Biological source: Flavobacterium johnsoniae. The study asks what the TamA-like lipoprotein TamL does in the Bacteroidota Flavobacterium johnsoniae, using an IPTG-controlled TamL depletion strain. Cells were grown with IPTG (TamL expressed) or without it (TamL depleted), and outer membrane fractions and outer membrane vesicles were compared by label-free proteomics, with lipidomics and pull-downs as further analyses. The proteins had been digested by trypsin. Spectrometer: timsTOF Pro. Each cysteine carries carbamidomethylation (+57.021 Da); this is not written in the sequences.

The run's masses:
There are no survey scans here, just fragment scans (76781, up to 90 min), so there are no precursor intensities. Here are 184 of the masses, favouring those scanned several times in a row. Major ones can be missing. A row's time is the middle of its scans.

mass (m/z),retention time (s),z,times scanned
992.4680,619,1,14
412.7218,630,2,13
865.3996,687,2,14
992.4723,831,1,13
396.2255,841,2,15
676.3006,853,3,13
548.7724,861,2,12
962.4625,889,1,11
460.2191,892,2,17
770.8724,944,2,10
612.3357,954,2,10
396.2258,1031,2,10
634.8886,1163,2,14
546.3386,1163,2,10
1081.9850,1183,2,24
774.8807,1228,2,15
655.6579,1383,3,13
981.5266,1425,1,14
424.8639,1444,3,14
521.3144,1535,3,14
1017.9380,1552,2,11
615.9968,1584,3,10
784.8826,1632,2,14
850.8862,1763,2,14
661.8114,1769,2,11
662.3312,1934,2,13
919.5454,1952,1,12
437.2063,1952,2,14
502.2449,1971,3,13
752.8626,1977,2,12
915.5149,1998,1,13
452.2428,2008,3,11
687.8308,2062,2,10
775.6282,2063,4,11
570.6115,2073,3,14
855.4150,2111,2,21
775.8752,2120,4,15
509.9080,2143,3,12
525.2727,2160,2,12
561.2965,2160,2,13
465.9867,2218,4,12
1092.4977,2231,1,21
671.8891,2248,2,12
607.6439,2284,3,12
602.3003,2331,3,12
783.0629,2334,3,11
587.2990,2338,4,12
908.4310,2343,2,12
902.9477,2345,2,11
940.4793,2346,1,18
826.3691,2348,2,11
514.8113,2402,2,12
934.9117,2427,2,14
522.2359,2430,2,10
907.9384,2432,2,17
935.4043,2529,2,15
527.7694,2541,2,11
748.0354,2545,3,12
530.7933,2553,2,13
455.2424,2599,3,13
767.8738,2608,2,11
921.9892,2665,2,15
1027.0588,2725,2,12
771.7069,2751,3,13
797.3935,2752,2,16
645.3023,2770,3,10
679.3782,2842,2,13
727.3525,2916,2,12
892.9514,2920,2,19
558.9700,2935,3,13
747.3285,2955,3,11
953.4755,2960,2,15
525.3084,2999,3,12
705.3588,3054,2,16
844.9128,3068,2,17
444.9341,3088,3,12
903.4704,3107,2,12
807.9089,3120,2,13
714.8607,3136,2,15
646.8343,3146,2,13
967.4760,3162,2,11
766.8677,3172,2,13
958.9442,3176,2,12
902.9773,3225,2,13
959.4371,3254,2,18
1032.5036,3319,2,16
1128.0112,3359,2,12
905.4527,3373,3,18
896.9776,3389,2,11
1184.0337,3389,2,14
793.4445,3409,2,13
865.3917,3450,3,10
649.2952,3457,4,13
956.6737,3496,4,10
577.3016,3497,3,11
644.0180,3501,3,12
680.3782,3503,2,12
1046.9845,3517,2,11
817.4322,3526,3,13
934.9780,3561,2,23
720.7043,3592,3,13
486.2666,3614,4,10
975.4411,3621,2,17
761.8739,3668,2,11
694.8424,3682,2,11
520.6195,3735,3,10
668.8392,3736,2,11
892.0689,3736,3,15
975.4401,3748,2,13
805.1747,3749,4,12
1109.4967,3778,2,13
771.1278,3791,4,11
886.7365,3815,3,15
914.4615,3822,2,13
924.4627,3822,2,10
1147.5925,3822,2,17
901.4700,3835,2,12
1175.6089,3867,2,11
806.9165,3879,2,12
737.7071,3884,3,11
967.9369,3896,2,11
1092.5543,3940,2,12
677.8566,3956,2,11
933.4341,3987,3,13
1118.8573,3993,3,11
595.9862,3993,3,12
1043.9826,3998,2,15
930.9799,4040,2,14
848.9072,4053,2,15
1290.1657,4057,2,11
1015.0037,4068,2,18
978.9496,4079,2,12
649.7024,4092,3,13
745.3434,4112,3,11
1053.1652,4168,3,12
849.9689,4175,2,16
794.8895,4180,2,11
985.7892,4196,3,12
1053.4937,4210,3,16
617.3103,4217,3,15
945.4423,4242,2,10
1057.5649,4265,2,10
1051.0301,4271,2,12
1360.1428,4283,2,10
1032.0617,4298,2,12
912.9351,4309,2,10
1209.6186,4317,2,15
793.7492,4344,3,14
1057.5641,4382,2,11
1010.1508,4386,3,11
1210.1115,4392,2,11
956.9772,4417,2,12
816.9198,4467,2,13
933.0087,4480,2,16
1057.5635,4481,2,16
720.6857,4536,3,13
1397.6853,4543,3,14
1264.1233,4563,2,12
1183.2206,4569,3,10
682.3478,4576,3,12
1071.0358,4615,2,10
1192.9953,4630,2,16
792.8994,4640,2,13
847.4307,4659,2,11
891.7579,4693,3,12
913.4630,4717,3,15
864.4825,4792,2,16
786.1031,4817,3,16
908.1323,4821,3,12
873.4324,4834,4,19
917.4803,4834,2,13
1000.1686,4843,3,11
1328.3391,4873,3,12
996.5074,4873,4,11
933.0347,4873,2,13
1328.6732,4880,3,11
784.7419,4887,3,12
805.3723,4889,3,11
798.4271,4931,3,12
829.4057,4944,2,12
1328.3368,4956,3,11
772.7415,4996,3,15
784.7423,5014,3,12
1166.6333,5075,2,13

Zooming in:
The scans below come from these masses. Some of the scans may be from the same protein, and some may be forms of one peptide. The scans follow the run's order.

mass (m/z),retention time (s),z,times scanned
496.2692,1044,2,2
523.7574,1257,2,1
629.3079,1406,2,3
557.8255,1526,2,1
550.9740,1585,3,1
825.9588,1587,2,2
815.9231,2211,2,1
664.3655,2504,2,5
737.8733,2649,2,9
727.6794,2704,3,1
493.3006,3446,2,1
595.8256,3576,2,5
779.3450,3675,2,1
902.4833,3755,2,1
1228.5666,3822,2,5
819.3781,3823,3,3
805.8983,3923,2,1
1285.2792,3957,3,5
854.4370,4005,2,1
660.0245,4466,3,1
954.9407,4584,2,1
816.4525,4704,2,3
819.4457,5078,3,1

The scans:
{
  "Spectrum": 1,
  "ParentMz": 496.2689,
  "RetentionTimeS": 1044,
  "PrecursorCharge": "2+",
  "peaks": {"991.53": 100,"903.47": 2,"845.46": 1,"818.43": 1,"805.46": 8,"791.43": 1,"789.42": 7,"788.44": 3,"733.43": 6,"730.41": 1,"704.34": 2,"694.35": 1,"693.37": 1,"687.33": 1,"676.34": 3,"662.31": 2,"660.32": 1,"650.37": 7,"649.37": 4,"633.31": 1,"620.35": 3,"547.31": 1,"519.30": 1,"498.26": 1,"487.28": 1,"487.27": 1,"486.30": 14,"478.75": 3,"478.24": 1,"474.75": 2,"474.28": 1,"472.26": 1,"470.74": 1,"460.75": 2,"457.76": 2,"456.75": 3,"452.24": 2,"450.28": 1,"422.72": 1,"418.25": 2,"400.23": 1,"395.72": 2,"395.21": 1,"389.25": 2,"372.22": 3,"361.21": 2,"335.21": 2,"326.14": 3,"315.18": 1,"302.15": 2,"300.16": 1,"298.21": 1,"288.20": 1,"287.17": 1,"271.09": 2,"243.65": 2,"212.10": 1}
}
Matched peaks: 243.65 y4^2, 302.15 b5^2, 315.18 a3, 326.14 b3-17, 372.22 y3-17, 389.25 y3, 452.24 y7-17^2, 460.75 y7^2, 486.30 y4, 487.27 precursor-18^2, 649.37 y5, 676.34 a6, 704.34 b6, 788.44 y6-17, 805.46 y6, 903.47 y7-17, 991.53 precursor
Leading candidate: ADRYPTLR, probability 99%
Protein: Outer membrane protein TolC (SAMN05444388_11041, A0A1M5SL23)

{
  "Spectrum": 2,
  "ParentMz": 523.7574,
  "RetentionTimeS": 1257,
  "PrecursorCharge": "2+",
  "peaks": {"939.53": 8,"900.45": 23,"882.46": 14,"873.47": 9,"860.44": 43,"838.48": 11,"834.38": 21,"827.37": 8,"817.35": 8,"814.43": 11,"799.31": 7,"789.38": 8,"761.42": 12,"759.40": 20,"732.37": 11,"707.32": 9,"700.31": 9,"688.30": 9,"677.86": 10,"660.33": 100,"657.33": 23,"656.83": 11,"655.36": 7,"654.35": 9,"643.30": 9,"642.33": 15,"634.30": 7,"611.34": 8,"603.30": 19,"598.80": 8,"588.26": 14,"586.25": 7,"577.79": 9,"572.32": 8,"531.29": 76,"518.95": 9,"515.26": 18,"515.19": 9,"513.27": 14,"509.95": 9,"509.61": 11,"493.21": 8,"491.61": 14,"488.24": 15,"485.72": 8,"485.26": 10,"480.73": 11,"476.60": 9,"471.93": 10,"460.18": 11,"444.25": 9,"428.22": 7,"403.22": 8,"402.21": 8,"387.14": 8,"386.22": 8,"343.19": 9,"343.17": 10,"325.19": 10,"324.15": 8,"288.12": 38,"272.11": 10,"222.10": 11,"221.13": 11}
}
Matched peaks: 288.12 b3, 403.22 y3, 513.27 y5-18, 515.26 precursor-17^2, 531.29 y5, 642.33 y6-18, 643.30 y6-17, 660.33 y6, 759.40 y7, 860.44 y8
Leading candidate: GETVEGAIDR, probability 99%
Protein: Ribonucleoside-diphosphate reductase, alpha chain (Fjoh_4065, A5FCJ4)

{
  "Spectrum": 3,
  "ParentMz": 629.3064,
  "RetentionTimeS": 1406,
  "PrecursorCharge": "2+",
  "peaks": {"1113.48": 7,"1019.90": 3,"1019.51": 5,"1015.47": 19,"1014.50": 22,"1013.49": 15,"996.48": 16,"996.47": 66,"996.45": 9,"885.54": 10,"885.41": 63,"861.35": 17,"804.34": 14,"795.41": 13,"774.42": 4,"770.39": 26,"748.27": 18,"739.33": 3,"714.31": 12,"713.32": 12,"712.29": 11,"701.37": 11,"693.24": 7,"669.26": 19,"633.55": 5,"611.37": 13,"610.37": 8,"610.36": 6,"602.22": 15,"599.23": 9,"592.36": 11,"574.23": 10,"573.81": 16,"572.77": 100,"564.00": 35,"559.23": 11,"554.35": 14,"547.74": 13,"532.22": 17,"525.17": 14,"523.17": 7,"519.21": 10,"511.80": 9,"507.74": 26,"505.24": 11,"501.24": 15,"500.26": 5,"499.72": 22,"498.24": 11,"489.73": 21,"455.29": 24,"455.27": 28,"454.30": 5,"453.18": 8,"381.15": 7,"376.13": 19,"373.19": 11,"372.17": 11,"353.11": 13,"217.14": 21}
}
Matched peaks: 217.14 a2, 373.19 b3, 498.24 y9-18^2, 547.74 b10-17^2, 572.77 y10^2, 610.37 y6, 770.39 y7, 804.34 b7, 861.35 b8, 885.41 y8, 996.45 y9-17, 1013.49 y9
Leading candidate: LMQDCGVGLHK, probability 99%
Protein: ATP-binding cassette, subfamily B (SAMN05444388_11398, A0A1M5UCF9)

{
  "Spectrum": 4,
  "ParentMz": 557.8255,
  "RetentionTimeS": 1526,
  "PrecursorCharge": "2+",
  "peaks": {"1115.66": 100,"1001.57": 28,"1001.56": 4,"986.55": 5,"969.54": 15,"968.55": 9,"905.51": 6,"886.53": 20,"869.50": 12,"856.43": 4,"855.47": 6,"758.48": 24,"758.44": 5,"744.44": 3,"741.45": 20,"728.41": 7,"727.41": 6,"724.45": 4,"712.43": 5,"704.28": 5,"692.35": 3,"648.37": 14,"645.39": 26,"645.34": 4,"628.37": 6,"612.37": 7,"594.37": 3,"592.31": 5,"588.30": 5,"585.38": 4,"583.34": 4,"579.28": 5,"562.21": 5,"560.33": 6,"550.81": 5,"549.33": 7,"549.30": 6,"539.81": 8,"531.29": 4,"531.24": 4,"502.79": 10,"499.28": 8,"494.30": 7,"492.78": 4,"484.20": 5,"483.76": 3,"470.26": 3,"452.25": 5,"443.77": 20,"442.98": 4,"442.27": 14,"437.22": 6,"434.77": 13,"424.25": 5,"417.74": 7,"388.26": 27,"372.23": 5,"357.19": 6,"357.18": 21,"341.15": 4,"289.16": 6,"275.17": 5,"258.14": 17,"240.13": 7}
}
Matched peaks: 258.14 y2-17, 275.17 y2, 357.18 b3, 388.26 y3, 434.77 y7-18^2, 442.27 a4, 443.77 y7^2, 452.25 b4-18, 470.26 b4, 499.28 y4-18, 628.37 y5-17, 645.39 y5, 727.41 b6, 741.45 y6-17, 758.48 y6, 869.50 y7-17, 886.53 y7, 968.55 b8, 1001.57 y8
Leading candidate: LDQLKELQK, probability 99%
Protein: Outer membrane protein TolC (SAMN05444388_11041, A0A1M5SL23)

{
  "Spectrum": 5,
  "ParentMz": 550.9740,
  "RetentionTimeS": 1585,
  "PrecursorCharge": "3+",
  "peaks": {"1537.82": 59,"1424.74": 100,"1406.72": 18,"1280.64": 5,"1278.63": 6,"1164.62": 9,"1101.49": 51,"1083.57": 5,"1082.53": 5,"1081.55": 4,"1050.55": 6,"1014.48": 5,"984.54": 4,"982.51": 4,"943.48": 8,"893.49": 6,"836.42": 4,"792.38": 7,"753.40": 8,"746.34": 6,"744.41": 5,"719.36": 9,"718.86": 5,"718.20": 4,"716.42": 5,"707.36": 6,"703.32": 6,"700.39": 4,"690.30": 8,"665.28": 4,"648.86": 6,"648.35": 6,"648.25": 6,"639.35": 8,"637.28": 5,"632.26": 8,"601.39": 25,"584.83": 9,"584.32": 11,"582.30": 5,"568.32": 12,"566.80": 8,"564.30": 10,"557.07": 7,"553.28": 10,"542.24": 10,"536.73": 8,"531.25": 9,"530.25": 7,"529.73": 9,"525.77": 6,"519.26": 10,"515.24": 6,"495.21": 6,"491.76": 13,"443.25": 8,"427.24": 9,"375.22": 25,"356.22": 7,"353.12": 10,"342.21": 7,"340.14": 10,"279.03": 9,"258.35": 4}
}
Matched peaks: 356.22 b3, 375.22 y3, 491.76 y8^2, 525.77 b9^2, 582.30 b10^2, 584.32 y10^2, 601.39 y5, 639.35 y11-18^2, 648.35 y11^2, 716.42 y6, 982.51 y8, 1406.72 y12-18, 1424.74 y12, 1537.82 y13
Leading candidate: IIEQGKHEDLIVEK, probability 99%
Protein: ATP-binding cassette, subfamily B (SAMN05444388_11398, A0A1M5UCF9)

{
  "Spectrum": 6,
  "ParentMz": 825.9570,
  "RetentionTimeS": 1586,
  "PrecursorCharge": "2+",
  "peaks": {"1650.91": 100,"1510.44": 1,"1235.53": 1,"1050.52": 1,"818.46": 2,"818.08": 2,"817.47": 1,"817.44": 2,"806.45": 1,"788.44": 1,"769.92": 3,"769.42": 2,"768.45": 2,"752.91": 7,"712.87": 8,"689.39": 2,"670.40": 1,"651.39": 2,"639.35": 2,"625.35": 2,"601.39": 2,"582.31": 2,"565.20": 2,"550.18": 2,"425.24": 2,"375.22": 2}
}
The same neutral mass as scan 5, at another charge and at about the same time. Recurring here: scan 5's b10^2, y3 and y5.
Matched peaks: 375.22 y3, 582.31 b10^2, 601.39 y5, 639.35 y11-18^2, 651.39 b6-18, 712.87 y12^2, 752.91 b13^2, 769.42 y13^2, 788.44 b7-18, 806.45 b7, 817.44 precursor-17^2, 1050.52 b9, 1650.91 precursor
Leading candidate: IIEQGKHEDLIVEK, probability 99%
Protein: ATP-binding cassette, subfamily B (SAMN05444388_11398, A0A1M5UCF9)

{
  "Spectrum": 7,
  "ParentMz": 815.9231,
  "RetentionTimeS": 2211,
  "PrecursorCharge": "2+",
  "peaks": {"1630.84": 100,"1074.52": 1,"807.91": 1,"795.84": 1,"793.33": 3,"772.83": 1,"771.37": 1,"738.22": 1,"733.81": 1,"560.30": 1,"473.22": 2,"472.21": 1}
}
Matched peaks: 472.21 b4, 560.30 y6, 1630.84 precursor
Leading candidate: RAEDGLNTTIGEGGIK, probability 60% / something else, probability 40%
Protein: ATP-binding cassette, subfamily B (SAMN05444388_11398, A0A1M5UCF9), if the peptide is right

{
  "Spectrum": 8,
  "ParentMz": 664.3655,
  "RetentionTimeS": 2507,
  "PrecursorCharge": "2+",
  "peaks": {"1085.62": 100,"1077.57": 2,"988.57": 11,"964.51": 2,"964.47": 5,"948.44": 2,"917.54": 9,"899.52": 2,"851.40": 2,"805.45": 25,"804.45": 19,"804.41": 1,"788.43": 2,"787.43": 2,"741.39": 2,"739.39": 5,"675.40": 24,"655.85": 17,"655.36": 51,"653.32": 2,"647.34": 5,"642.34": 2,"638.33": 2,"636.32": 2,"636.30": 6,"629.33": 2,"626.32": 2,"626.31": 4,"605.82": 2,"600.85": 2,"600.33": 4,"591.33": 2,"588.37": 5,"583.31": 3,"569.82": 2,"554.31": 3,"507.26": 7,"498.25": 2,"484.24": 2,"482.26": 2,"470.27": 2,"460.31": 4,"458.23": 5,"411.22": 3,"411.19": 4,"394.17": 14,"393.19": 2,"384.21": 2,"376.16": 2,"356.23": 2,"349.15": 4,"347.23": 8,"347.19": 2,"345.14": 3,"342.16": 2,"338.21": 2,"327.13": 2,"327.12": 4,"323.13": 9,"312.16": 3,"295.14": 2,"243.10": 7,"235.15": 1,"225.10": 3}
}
Matched peaks: 225.10 b2-18, 243.10 b2, 323.13 b3-17, 338.21 y6^2, 347.23 y3, 393.19 b4-18, 394.17 b4-17, 411.19 b4, 411.22 PALE internal, 460.31 y4, 498.25 PALES internal, 507.26 b5-17, 588.37 y5, 591.33 y11-18^2, 600.33 y11^2, 636.30 b6-17, 653.32 b6, 655.36 precursor-18^2, 655.85 precursor-17^2, 675.40 y6, 787.43 y7-17, 804.45 y7, 851.40 b8-17, 899.52 y8-18, 917.54 y8, 964.47 b9-17, 988.57 y9, 1077.57 b10-17, 1085.62 y10
Leading candidate: QNPALESQIISK, probability 99%
Protein: Outer membrane protein TolC (SAMN05444388_11041, A0A1M5SL23)

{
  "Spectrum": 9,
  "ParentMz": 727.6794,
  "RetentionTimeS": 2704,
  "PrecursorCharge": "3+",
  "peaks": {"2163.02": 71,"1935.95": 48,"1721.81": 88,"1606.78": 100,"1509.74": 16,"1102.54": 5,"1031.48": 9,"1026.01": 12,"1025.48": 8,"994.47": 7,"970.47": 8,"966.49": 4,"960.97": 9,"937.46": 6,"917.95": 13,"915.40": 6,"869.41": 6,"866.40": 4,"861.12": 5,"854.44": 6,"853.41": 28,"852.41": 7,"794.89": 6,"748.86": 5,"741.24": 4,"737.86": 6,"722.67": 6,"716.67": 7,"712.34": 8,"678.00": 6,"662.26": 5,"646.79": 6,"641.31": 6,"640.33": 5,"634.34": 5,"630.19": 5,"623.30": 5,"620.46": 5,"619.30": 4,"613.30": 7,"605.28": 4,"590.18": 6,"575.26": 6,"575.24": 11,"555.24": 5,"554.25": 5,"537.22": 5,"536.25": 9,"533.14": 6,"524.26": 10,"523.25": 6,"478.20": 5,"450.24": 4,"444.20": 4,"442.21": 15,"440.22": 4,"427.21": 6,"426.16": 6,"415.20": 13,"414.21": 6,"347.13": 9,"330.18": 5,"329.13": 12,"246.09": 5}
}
Matched peaks: 246.09 b2, 329.13 b3-18, 427.21 y8^2, 440.22 IDPN internal, 442.21 b4-18, 478.20 PHNE internal, 554.25 PNEVN internal, 575.24 b5, 619.30 y6, 794.89 y15-18^2, 852.41 y16-18^2, 853.41 y8, 915.40 b8, 917.95 y17^2, 966.49 y9, 1025.48 y19^2, 1509.74 y14, 1606.78 y15, 1721.81 y16, 1935.95 y18
Leading candidate: MNTIDPNEVNSLPHNEAGTK, probability 99%
Protein: Ribonucleoside-diphosphate reductase, alpha chain (Fjoh_4065, A5FCJ4)

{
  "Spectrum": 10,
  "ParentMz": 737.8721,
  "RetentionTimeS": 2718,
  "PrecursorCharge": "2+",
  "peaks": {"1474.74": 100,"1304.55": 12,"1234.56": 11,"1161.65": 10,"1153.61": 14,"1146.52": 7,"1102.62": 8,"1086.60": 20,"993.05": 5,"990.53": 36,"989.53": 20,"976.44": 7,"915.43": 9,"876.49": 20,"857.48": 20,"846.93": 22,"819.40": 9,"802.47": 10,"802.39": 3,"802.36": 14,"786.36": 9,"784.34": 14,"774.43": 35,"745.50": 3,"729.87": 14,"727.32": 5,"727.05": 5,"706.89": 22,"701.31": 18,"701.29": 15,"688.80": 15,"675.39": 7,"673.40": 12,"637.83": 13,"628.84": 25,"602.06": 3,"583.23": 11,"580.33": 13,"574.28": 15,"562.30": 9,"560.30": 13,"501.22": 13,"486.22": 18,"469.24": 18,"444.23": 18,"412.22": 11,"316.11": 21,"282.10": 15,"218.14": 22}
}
Matched peaks: 316.11 b3, 486.22 b5, 560.30 y6, 580.33 y12^2, 583.23 b6-17, 637.83 y13^2, 673.40 y7, 701.31 b7, 774.43 y8, 784.34 b8-18, 802.36 b8, 857.48 y9-18, 915.43 b9, 989.53 y10, 1102.62 y11, 1474.74 precursor
Leading candidate: AEDGLNTTIGEGGIK, probability 99%
Protein: ATP-binding cassette, subfamily B (SAMN05444388_11398, A0A1M5UCF9)

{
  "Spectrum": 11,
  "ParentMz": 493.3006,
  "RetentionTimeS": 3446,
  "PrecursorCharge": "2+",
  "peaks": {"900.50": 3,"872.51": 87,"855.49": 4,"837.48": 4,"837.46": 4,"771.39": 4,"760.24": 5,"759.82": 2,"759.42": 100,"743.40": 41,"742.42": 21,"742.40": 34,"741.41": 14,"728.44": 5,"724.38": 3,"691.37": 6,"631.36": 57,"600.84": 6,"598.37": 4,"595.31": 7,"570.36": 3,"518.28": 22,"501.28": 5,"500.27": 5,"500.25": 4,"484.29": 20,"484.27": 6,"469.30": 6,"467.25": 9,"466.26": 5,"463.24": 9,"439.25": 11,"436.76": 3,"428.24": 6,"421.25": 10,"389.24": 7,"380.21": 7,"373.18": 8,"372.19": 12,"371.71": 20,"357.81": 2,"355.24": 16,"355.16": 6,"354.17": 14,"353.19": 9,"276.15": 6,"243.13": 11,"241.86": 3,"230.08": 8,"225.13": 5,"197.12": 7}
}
Matched peaks: 243.13 LE internal, 276.15 y2, 355.24 b3, 380.21 y6^2, 389.24 y3, 428.24 y7-17^2, 436.76 y7^2, 484.29 precursor-18^2, 500.27 y4-18, 518.28 y4, 631.36 y5, 741.41 y6-18, 742.40 y6-17, 759.42 y6, 855.49 y7-17, 872.51 y7
Leading candidate: ILQLELEK, probability 99%
Protein: ATP-binding cassette, subfamily B (SAMN05444388_11398, A0A1M5UCF9)

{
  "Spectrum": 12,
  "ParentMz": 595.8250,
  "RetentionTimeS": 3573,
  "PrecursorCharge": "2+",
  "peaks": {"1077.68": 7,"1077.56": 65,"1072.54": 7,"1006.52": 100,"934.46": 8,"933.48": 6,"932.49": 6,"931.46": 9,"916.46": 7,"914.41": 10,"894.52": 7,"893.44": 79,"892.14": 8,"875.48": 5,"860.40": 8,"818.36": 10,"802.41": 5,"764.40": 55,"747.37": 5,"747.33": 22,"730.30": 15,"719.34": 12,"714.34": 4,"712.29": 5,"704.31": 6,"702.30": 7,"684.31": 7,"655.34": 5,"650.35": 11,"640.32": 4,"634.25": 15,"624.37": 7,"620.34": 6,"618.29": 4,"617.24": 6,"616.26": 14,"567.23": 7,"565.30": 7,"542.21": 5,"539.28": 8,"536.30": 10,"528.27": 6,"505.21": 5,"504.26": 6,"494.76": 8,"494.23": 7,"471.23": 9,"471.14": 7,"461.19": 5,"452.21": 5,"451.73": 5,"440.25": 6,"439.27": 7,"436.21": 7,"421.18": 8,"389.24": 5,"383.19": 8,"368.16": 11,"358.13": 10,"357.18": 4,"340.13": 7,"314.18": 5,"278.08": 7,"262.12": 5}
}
Matched peaks: 262.12 NF internal, 357.18 LEN internal, 389.24 y3, 494.76 y8-18^2, 505.21 ENNF internal, 650.35 y5, 655.34 b6, 747.37 y6-17, 764.40 y6, 802.41 b7, 893.44 y7, 931.46 b8, 1006.52 y8, 1077.56 y9
Leading candidate: IALENNFEIK, probability 99%
Protein: Outer membrane protein TolC (SAMN05444388_11041, A0A1M5SL23)

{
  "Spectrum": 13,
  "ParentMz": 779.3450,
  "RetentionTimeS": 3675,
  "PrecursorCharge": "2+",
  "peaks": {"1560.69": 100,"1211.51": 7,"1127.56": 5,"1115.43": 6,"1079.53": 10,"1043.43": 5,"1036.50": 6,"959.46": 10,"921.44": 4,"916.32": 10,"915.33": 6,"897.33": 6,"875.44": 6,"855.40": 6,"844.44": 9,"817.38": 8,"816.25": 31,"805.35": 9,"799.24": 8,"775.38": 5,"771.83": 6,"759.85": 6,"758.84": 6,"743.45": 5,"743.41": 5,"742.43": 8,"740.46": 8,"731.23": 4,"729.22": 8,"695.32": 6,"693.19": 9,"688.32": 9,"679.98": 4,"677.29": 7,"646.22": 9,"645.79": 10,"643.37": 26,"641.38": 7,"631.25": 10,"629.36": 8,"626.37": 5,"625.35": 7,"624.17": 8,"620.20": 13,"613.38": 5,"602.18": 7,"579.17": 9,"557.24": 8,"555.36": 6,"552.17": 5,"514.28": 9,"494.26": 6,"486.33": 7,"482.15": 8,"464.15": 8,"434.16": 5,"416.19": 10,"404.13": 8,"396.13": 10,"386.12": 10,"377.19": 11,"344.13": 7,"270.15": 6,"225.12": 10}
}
Matched peaks: 225.12 b2-18, 464.15 y4-18, 482.15 y4, 625.35 b6-18, 643.37 b6, 729.22 y6, 742.43 b7, 816.25 y7, 1115.43 y10
Leading candidate: ELVTSLVSCSSCES, probability 90%
Protein: Ribonucleoside-diphosphate reductase, alpha chain (Fjoh_4065, A5FCJ4)

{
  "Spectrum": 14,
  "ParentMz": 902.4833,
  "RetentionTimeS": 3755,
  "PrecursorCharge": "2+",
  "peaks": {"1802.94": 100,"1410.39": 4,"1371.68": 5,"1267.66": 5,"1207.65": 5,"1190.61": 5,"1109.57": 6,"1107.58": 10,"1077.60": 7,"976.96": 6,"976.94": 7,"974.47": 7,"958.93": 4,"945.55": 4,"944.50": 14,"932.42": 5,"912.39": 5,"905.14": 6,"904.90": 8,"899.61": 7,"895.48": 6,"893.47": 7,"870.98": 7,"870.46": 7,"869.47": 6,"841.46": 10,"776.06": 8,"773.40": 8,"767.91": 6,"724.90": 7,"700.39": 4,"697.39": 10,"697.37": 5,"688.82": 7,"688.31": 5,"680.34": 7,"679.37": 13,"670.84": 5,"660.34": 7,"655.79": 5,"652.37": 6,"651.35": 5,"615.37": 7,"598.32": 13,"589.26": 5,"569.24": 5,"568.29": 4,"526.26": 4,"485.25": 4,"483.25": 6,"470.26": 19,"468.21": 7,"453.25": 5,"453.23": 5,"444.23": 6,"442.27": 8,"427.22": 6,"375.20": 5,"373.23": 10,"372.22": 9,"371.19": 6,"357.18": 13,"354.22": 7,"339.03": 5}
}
Matched peaks: 357.18 b3, 372.22 y3, 442.27 a4, 453.23 b4-17, 470.26 b4, 483.25 y4-17, 598.32 b5, 679.37 b6-18, 893.47 precursor-18^2, 944.50 y8
Leading candidate: LNEIQVYETTLQPQK, probability 90%
Protein: Uroporphyrinogen-III synthase (SAMN05444388_108122, A0A1M5REV5)

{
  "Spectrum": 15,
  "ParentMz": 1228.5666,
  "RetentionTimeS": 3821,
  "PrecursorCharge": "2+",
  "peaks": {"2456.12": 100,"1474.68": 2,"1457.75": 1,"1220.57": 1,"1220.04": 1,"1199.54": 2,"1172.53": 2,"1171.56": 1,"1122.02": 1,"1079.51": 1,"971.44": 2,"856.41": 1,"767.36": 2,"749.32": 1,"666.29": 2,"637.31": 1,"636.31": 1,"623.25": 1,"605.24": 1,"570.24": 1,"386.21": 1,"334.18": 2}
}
Matched peaks: 636.31 b6, 767.36 y7, 971.44 y9, 1171.56 y11, 1220.04 precursor-17^2, 2456.12 precursor
Leading candidate: LTSGYNFAESQSSLGFTSETSSR, probability 60% / something else, probability 40%
Protein: Outer membrane protein TolC (SAMN05444388_11041, A0A1M5SL23), if the peptide is right

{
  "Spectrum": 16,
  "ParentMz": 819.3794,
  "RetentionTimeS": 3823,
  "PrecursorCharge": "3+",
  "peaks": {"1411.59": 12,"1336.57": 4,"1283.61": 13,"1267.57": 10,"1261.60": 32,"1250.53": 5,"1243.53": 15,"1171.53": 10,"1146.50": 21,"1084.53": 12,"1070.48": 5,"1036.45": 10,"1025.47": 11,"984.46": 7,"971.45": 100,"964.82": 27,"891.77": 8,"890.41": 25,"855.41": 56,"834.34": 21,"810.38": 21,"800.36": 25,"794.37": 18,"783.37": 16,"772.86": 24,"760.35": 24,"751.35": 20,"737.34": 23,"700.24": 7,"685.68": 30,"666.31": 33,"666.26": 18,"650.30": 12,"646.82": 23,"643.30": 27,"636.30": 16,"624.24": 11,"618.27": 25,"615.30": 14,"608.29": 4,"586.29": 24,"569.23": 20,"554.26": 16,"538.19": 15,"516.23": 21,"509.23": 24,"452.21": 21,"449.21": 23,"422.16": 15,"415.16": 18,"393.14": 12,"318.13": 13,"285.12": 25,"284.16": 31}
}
Matched peaks: 284.16 b3-18, 422.16 SGYN internal, 449.21 y8-17^2, 586.29 y11^2, 636.30 b6, 666.31 y6, 737.34 y14^2, 783.37 b7, 971.45 y9, 1070.48 b10, 1084.53 y10, 1267.57 b12-18
Leading candidate: LTSGYNFAESQSSLGFTSETSSR, probability 90%
Protein: Outer membrane protein TolC (SAMN05444388_11041, A0A1M5SL23)

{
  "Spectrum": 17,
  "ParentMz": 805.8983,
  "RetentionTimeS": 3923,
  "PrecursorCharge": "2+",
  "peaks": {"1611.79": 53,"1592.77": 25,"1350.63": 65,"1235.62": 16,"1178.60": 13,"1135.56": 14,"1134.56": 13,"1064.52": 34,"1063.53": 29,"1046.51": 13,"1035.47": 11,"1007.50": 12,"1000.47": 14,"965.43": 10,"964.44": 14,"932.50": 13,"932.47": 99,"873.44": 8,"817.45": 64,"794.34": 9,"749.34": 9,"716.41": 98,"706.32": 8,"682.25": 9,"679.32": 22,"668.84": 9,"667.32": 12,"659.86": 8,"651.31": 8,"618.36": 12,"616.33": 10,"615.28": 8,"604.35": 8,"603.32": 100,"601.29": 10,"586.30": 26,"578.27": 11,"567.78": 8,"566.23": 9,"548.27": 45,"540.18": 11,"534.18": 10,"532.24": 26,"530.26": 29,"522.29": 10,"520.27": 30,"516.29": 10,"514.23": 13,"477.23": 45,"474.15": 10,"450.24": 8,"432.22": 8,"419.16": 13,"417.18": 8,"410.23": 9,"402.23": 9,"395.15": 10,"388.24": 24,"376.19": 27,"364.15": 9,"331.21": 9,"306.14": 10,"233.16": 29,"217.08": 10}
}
Matched peaks: 217.08 DT internal, 233.16 a2, 331.21 y3, 364.15 FDT internal, 376.19 b3, 388.24 y4, 477.23 b4, 516.29 y5, 530.26 b5-18, 548.27 b5, 567.78 y11^2, 586.30 y6-17, 603.32 y6, 679.32 b6, 716.41 y7, 749.34 y14^2, 794.34 b7, 817.45 y8, 932.47 y9, 1046.51 y10-17, 1063.53 y10, 1134.56 y11, 1135.56 y11 13C, 1235.62 y12, 1350.63 y13
Leading candidate: LFDTAMDTISQGGVR, probability 99%
Protein: Ribonucleoside-diphosphate reductase, alpha chain (Fjoh_4065, A5FCJ4)

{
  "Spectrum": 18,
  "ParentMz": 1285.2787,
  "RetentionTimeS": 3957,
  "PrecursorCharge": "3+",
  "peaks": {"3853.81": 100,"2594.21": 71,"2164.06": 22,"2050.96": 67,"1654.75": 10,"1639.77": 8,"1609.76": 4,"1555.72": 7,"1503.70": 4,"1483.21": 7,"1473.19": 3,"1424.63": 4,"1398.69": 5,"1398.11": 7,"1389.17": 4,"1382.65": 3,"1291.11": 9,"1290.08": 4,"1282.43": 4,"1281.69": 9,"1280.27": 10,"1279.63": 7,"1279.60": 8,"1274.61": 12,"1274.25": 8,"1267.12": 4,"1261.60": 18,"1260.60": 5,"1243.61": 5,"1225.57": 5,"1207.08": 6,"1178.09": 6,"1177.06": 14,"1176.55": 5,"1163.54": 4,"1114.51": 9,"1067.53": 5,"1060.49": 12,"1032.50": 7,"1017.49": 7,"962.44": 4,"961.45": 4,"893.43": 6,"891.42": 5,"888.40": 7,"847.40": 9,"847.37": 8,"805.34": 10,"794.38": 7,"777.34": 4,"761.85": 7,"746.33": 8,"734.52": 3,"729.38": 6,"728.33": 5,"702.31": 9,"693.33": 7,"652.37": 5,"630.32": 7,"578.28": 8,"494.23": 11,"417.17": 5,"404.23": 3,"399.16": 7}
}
Matched peaks: 399.16 b4-18, 404.23 y3, 417.17 b4, 578.28 y5, 728.33 b7-18, 746.33 b7, 761.85 y14^2, 847.37 b8, 891.42 y17^2, 961.45 y9-18, 962.44 y9-17, 1017.49 y20-17^2, 1060.49 b10, 1176.55 y23^2, 1260.60 b12, 1279.60 precursor-17^3, 1389.17 y28-17^2, 1609.76 y15, 2050.96 y20, 2164.06 y21, 2594.21 y26, 3853.81 precursor
Leading candidate: NNSTISETNVTVGNAGMLPTATASVTDNNSVTNSSQTR, probability 90%
Protein: Outer membrane protein TolC (SAMN05444388_11041, A0A1M5SL23)

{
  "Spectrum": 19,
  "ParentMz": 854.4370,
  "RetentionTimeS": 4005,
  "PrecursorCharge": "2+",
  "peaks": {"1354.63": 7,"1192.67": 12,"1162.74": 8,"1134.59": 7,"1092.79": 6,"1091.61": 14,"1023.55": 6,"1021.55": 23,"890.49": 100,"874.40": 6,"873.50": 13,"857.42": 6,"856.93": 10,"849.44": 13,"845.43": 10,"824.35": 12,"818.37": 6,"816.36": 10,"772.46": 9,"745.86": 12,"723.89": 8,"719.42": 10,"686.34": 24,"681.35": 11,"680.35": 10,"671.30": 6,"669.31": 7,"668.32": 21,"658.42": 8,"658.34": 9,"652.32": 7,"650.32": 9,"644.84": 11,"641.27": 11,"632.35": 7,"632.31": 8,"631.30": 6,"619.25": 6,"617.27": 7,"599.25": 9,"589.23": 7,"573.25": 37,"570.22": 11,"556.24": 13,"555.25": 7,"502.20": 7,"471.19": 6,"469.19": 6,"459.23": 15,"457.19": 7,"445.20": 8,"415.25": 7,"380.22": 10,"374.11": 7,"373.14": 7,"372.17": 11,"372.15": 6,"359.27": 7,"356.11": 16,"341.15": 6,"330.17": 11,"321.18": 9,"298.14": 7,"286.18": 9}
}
Matched peaks: none made
Leading candidate: not identified
Some peaks fit a peptide that may have been co-isolated: SLEQDLMGNSTTAVIK/2 at m/z 853.93, with 330.17 b3, 359.27 y3, 573.25 b5, 686.34 b6, 890.49 y9

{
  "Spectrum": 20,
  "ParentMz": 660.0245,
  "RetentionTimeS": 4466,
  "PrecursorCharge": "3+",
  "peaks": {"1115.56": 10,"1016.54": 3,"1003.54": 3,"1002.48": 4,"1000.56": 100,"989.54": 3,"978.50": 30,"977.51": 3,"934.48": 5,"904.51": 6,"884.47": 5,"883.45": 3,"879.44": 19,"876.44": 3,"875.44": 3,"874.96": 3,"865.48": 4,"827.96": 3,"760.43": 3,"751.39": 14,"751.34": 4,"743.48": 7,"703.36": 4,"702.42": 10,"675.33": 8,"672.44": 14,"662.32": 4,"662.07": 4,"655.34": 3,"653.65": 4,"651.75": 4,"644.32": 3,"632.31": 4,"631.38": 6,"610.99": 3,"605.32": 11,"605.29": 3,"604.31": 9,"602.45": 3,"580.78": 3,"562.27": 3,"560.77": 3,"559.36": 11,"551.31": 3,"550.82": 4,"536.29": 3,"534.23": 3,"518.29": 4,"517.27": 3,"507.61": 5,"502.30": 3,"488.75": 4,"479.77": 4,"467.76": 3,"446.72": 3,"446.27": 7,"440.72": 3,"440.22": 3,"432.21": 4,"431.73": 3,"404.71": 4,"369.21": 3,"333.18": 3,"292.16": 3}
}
Matched peaks: 333.18 y3, 440.22 b8^2, 440.72 b8^2 13C, 446.27 y4, 559.36 y5, 604.31 b6, 672.44 y6, 743.48 y7, 751.39 b7, 879.44 b8, 978.50 b9, 989.54 precursor^2, 1000.56 y9
Leading candidate: KFAAGEFQVPCALIIGTR, probability 99%
Protein: 2,3,4,5-tetrahydropyridine-2,6-dicarboxylate N-succinyltransferase (Fjoh_2524, A5FGW7)

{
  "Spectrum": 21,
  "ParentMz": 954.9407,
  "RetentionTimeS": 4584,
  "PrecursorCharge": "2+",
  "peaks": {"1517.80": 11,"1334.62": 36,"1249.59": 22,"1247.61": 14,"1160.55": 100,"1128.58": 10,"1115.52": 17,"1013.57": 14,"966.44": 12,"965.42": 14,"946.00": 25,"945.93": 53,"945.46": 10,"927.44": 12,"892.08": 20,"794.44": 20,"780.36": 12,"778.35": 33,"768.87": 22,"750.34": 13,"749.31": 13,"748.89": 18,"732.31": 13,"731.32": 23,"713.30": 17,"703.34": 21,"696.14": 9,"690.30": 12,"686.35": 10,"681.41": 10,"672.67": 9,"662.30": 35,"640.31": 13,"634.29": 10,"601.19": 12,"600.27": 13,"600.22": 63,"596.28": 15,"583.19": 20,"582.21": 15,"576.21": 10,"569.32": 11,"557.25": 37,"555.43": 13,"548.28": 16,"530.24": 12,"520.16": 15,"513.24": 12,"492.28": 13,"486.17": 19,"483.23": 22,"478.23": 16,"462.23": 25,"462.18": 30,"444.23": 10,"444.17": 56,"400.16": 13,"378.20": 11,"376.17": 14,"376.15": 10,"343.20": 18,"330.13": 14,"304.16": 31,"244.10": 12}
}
Matched peaks: 304.16 y2, 444.17 b4-18, 444.23 y4-18, 462.18 b4, 462.23 y4, 557.25 b5-18, 662.30 b6, 690.30 y6-17, 731.32 b7-18, 749.31 b7, 778.35 y7, 927.44 b9-18, 945.46 b9, 945.93 precursor-18^2, 1160.55 y10, 1334.62 y12
Leading candidate: GWMSISSPVWANMGTER, probability 99%
Protein: Ribonucleoside-diphosphate reductase, alpha chain (Fjoh_4065, A5FCJ4)

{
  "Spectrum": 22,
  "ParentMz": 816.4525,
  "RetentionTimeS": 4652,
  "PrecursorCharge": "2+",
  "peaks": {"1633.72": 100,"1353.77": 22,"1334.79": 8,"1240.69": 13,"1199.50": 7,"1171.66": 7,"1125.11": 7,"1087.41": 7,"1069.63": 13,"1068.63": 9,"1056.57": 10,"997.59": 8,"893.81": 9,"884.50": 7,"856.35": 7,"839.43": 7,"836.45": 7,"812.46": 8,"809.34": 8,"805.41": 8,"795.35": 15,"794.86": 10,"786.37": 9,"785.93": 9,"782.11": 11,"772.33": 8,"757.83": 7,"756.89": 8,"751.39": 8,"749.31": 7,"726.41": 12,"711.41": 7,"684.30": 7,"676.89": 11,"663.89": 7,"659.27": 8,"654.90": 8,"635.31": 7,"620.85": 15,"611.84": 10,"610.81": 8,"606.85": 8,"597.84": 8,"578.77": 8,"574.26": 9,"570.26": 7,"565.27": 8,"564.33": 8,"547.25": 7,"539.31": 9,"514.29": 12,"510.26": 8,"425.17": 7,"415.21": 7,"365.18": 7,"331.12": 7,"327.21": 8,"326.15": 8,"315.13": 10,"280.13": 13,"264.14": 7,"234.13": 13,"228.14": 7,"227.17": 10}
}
Matched peaks: 280.13 y2, 514.29 b5, 547.25 y5-17, 611.84 b12-17^2, 635.31 y6, 676.89 b13^2, 751.39 y14-17^2, 884.50 b8, 997.59 b9, 1068.63 b10, 1171.66 y11-18, 1334.79 b13-18
Leading candidate: LSEIALKELAGNINF, probability 90%
Protein: Outer membrane protein TolC (SAMN05444388_11041, A0A1M5SL23)

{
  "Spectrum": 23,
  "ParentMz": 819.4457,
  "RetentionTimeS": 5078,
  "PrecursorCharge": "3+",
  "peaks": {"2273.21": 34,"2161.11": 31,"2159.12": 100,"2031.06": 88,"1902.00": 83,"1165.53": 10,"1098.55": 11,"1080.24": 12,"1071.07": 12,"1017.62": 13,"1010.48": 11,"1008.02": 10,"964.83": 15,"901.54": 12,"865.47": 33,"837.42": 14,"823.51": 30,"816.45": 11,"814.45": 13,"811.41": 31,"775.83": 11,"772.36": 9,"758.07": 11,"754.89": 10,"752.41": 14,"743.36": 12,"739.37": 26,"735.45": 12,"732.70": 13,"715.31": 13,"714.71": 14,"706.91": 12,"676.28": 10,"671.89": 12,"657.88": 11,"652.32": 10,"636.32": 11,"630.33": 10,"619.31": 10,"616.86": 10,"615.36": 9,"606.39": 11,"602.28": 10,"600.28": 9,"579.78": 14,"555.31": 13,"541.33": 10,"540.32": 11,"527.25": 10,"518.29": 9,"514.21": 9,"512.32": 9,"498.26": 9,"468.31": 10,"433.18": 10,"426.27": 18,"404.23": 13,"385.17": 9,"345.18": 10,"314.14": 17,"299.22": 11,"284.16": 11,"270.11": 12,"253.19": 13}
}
Matched peaks: 426.27 b4, 555.31 b5, 706.91 y13^2, 758.07 y21^3, 811.41 b8-17, 865.47 y16^2, 1071.07 y20-18^2, 1902.00 y18, 2031.06 y19, 2159.12 y20
Leading candidate: ALLQETATTDAIREVIELVDAGK, probability 60% / something else, probability 40%
Protein: 2,3,4,5-tetrahydropyridine-2,6-dicarboxylate N-succinyltransferase (Fjoh_2524, A5FGW7), if the peptide is right

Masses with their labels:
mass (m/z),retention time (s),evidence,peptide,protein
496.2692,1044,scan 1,ADRYPTLR,Outer membrane protein TolC (A0A1M5SL23)
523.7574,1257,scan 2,GETVEGAIDR,"Ribonucleoside-diphosphate reductase, alpha chain (A5FCJ4)"
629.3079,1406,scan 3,LMQDCGVGLHK,"ATP-binding cassette, subfamily B (A0A1M5UCF9)"
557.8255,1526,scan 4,LDQLKELQK,Outer membrane protein TolC (A0A1M5SL23)
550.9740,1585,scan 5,IIEQGKHEDLIVEK,"ATP-binding cassette, subfamily B (A0A1M5UCF9)"
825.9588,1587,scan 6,IIEQGKHEDLIVEK,"ATP-binding cassette, subfamily B (A0A1M5UCF9)"
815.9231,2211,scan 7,RAEDGLNTTIGEGGIK (uncertain),"ATP-binding cassette, subfamily B (A0A1M5UCF9), if the peptide is right"
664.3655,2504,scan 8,QNPALESQIISK,Outer membrane protein TolC (A0A1M5SL23)
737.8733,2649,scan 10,AEDGLNTTIGEGGIK,"ATP-binding cassette, subfamily B (A0A1M5UCF9)"
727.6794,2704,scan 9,MNTIDPNEVNSLPHNEAGTK,"Ribonucleoside-diphosphate reductase, alpha chain (A5FCJ4)"
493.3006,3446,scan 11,ILQLELEK,"ATP-binding cassette, subfamily B (A0A1M5UCF9)"
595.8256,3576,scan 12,IALENNFEIK,Outer membrane protein TolC (A0A1M5SL23)
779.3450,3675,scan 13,ELVTSLVSCSSCES,"Ribonucleoside-diphosphate reductase, alpha chain (A5FCJ4)"
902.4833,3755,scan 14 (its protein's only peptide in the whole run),LNEIQVYETTLQPQK,Uroporphyrinogen-III synthase (A0A1M5REV5) (rests on one peptide)
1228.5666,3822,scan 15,LTSGYNFAESQSSLGFTSETSSR (uncertain),"Outer membrane protein TolC (A0A1M5SL23), if the peptide is right"
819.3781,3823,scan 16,LTSGYNFAESQSSLGFTSETSSR,Outer membrane protein TolC (A0A1M5SL23)
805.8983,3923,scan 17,LFDTAMDTISQGGVR,"Ribonucleoside-diphosphate reductase, alpha chain (A5FCJ4)"
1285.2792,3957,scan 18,NNSTISETNVTVGNAGMLPTATASVTDNNSVTNSSQTR,Outer membrane protein TolC (A0A1M5SL23)
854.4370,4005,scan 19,unassigned,-
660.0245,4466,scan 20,KFAAGEFQVPCALIIGTR,"2,3,4,5-tetrahydropyridine-2,6-dicarboxylate N-succinyltransferase (A5FGW7)"
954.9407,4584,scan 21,GWMSISSPVWANMGTER,"Ribonucleoside-diphosphate reductase, alpha chain (A5FCJ4)"
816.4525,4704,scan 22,LSEIALKELAGNINF,Outer membrane protein TolC (A0A1M5SL23)
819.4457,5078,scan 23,ALLQETATTDAIREVIELVDAGK (uncertain),"2,3,4,5-tetrahydropyridine-2,6-dicarboxylate N-succinyltransferase (A5FGW7), if the peptide is right"

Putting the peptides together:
- Scans 1, 4, 8, 12, 16, 18 and 22: 7 peptides of Outer membrane protein TolC (SAMN05444388_11041, A0A1M5SL23). These scans cover residues 34-43, 47-84, 120-128, 254-265, 277-307 and 422-436 of its 436 residues. Scan 15 may belong here too.
- Scans 2, 9, 13, 17 and 21: 5 peptides of Ribonucleoside-diphosphate reductase, alpha chain (Fjoh_4065, A5FCJ4). These scans cover residues 1-20, 40-49, 74-90, 154-168 and 552-565 of its 565 residues.
- Scans 3, 5, 6, 10 and 11: 4 peptides of ATP-binding cassette, subfamily B (SAMN05444388_11398, A0A1M5UCF9). These scans cover residues 39-49, 234-241, 462-476 and 553-566 of its 581 residues. Scan 7 may belong here too.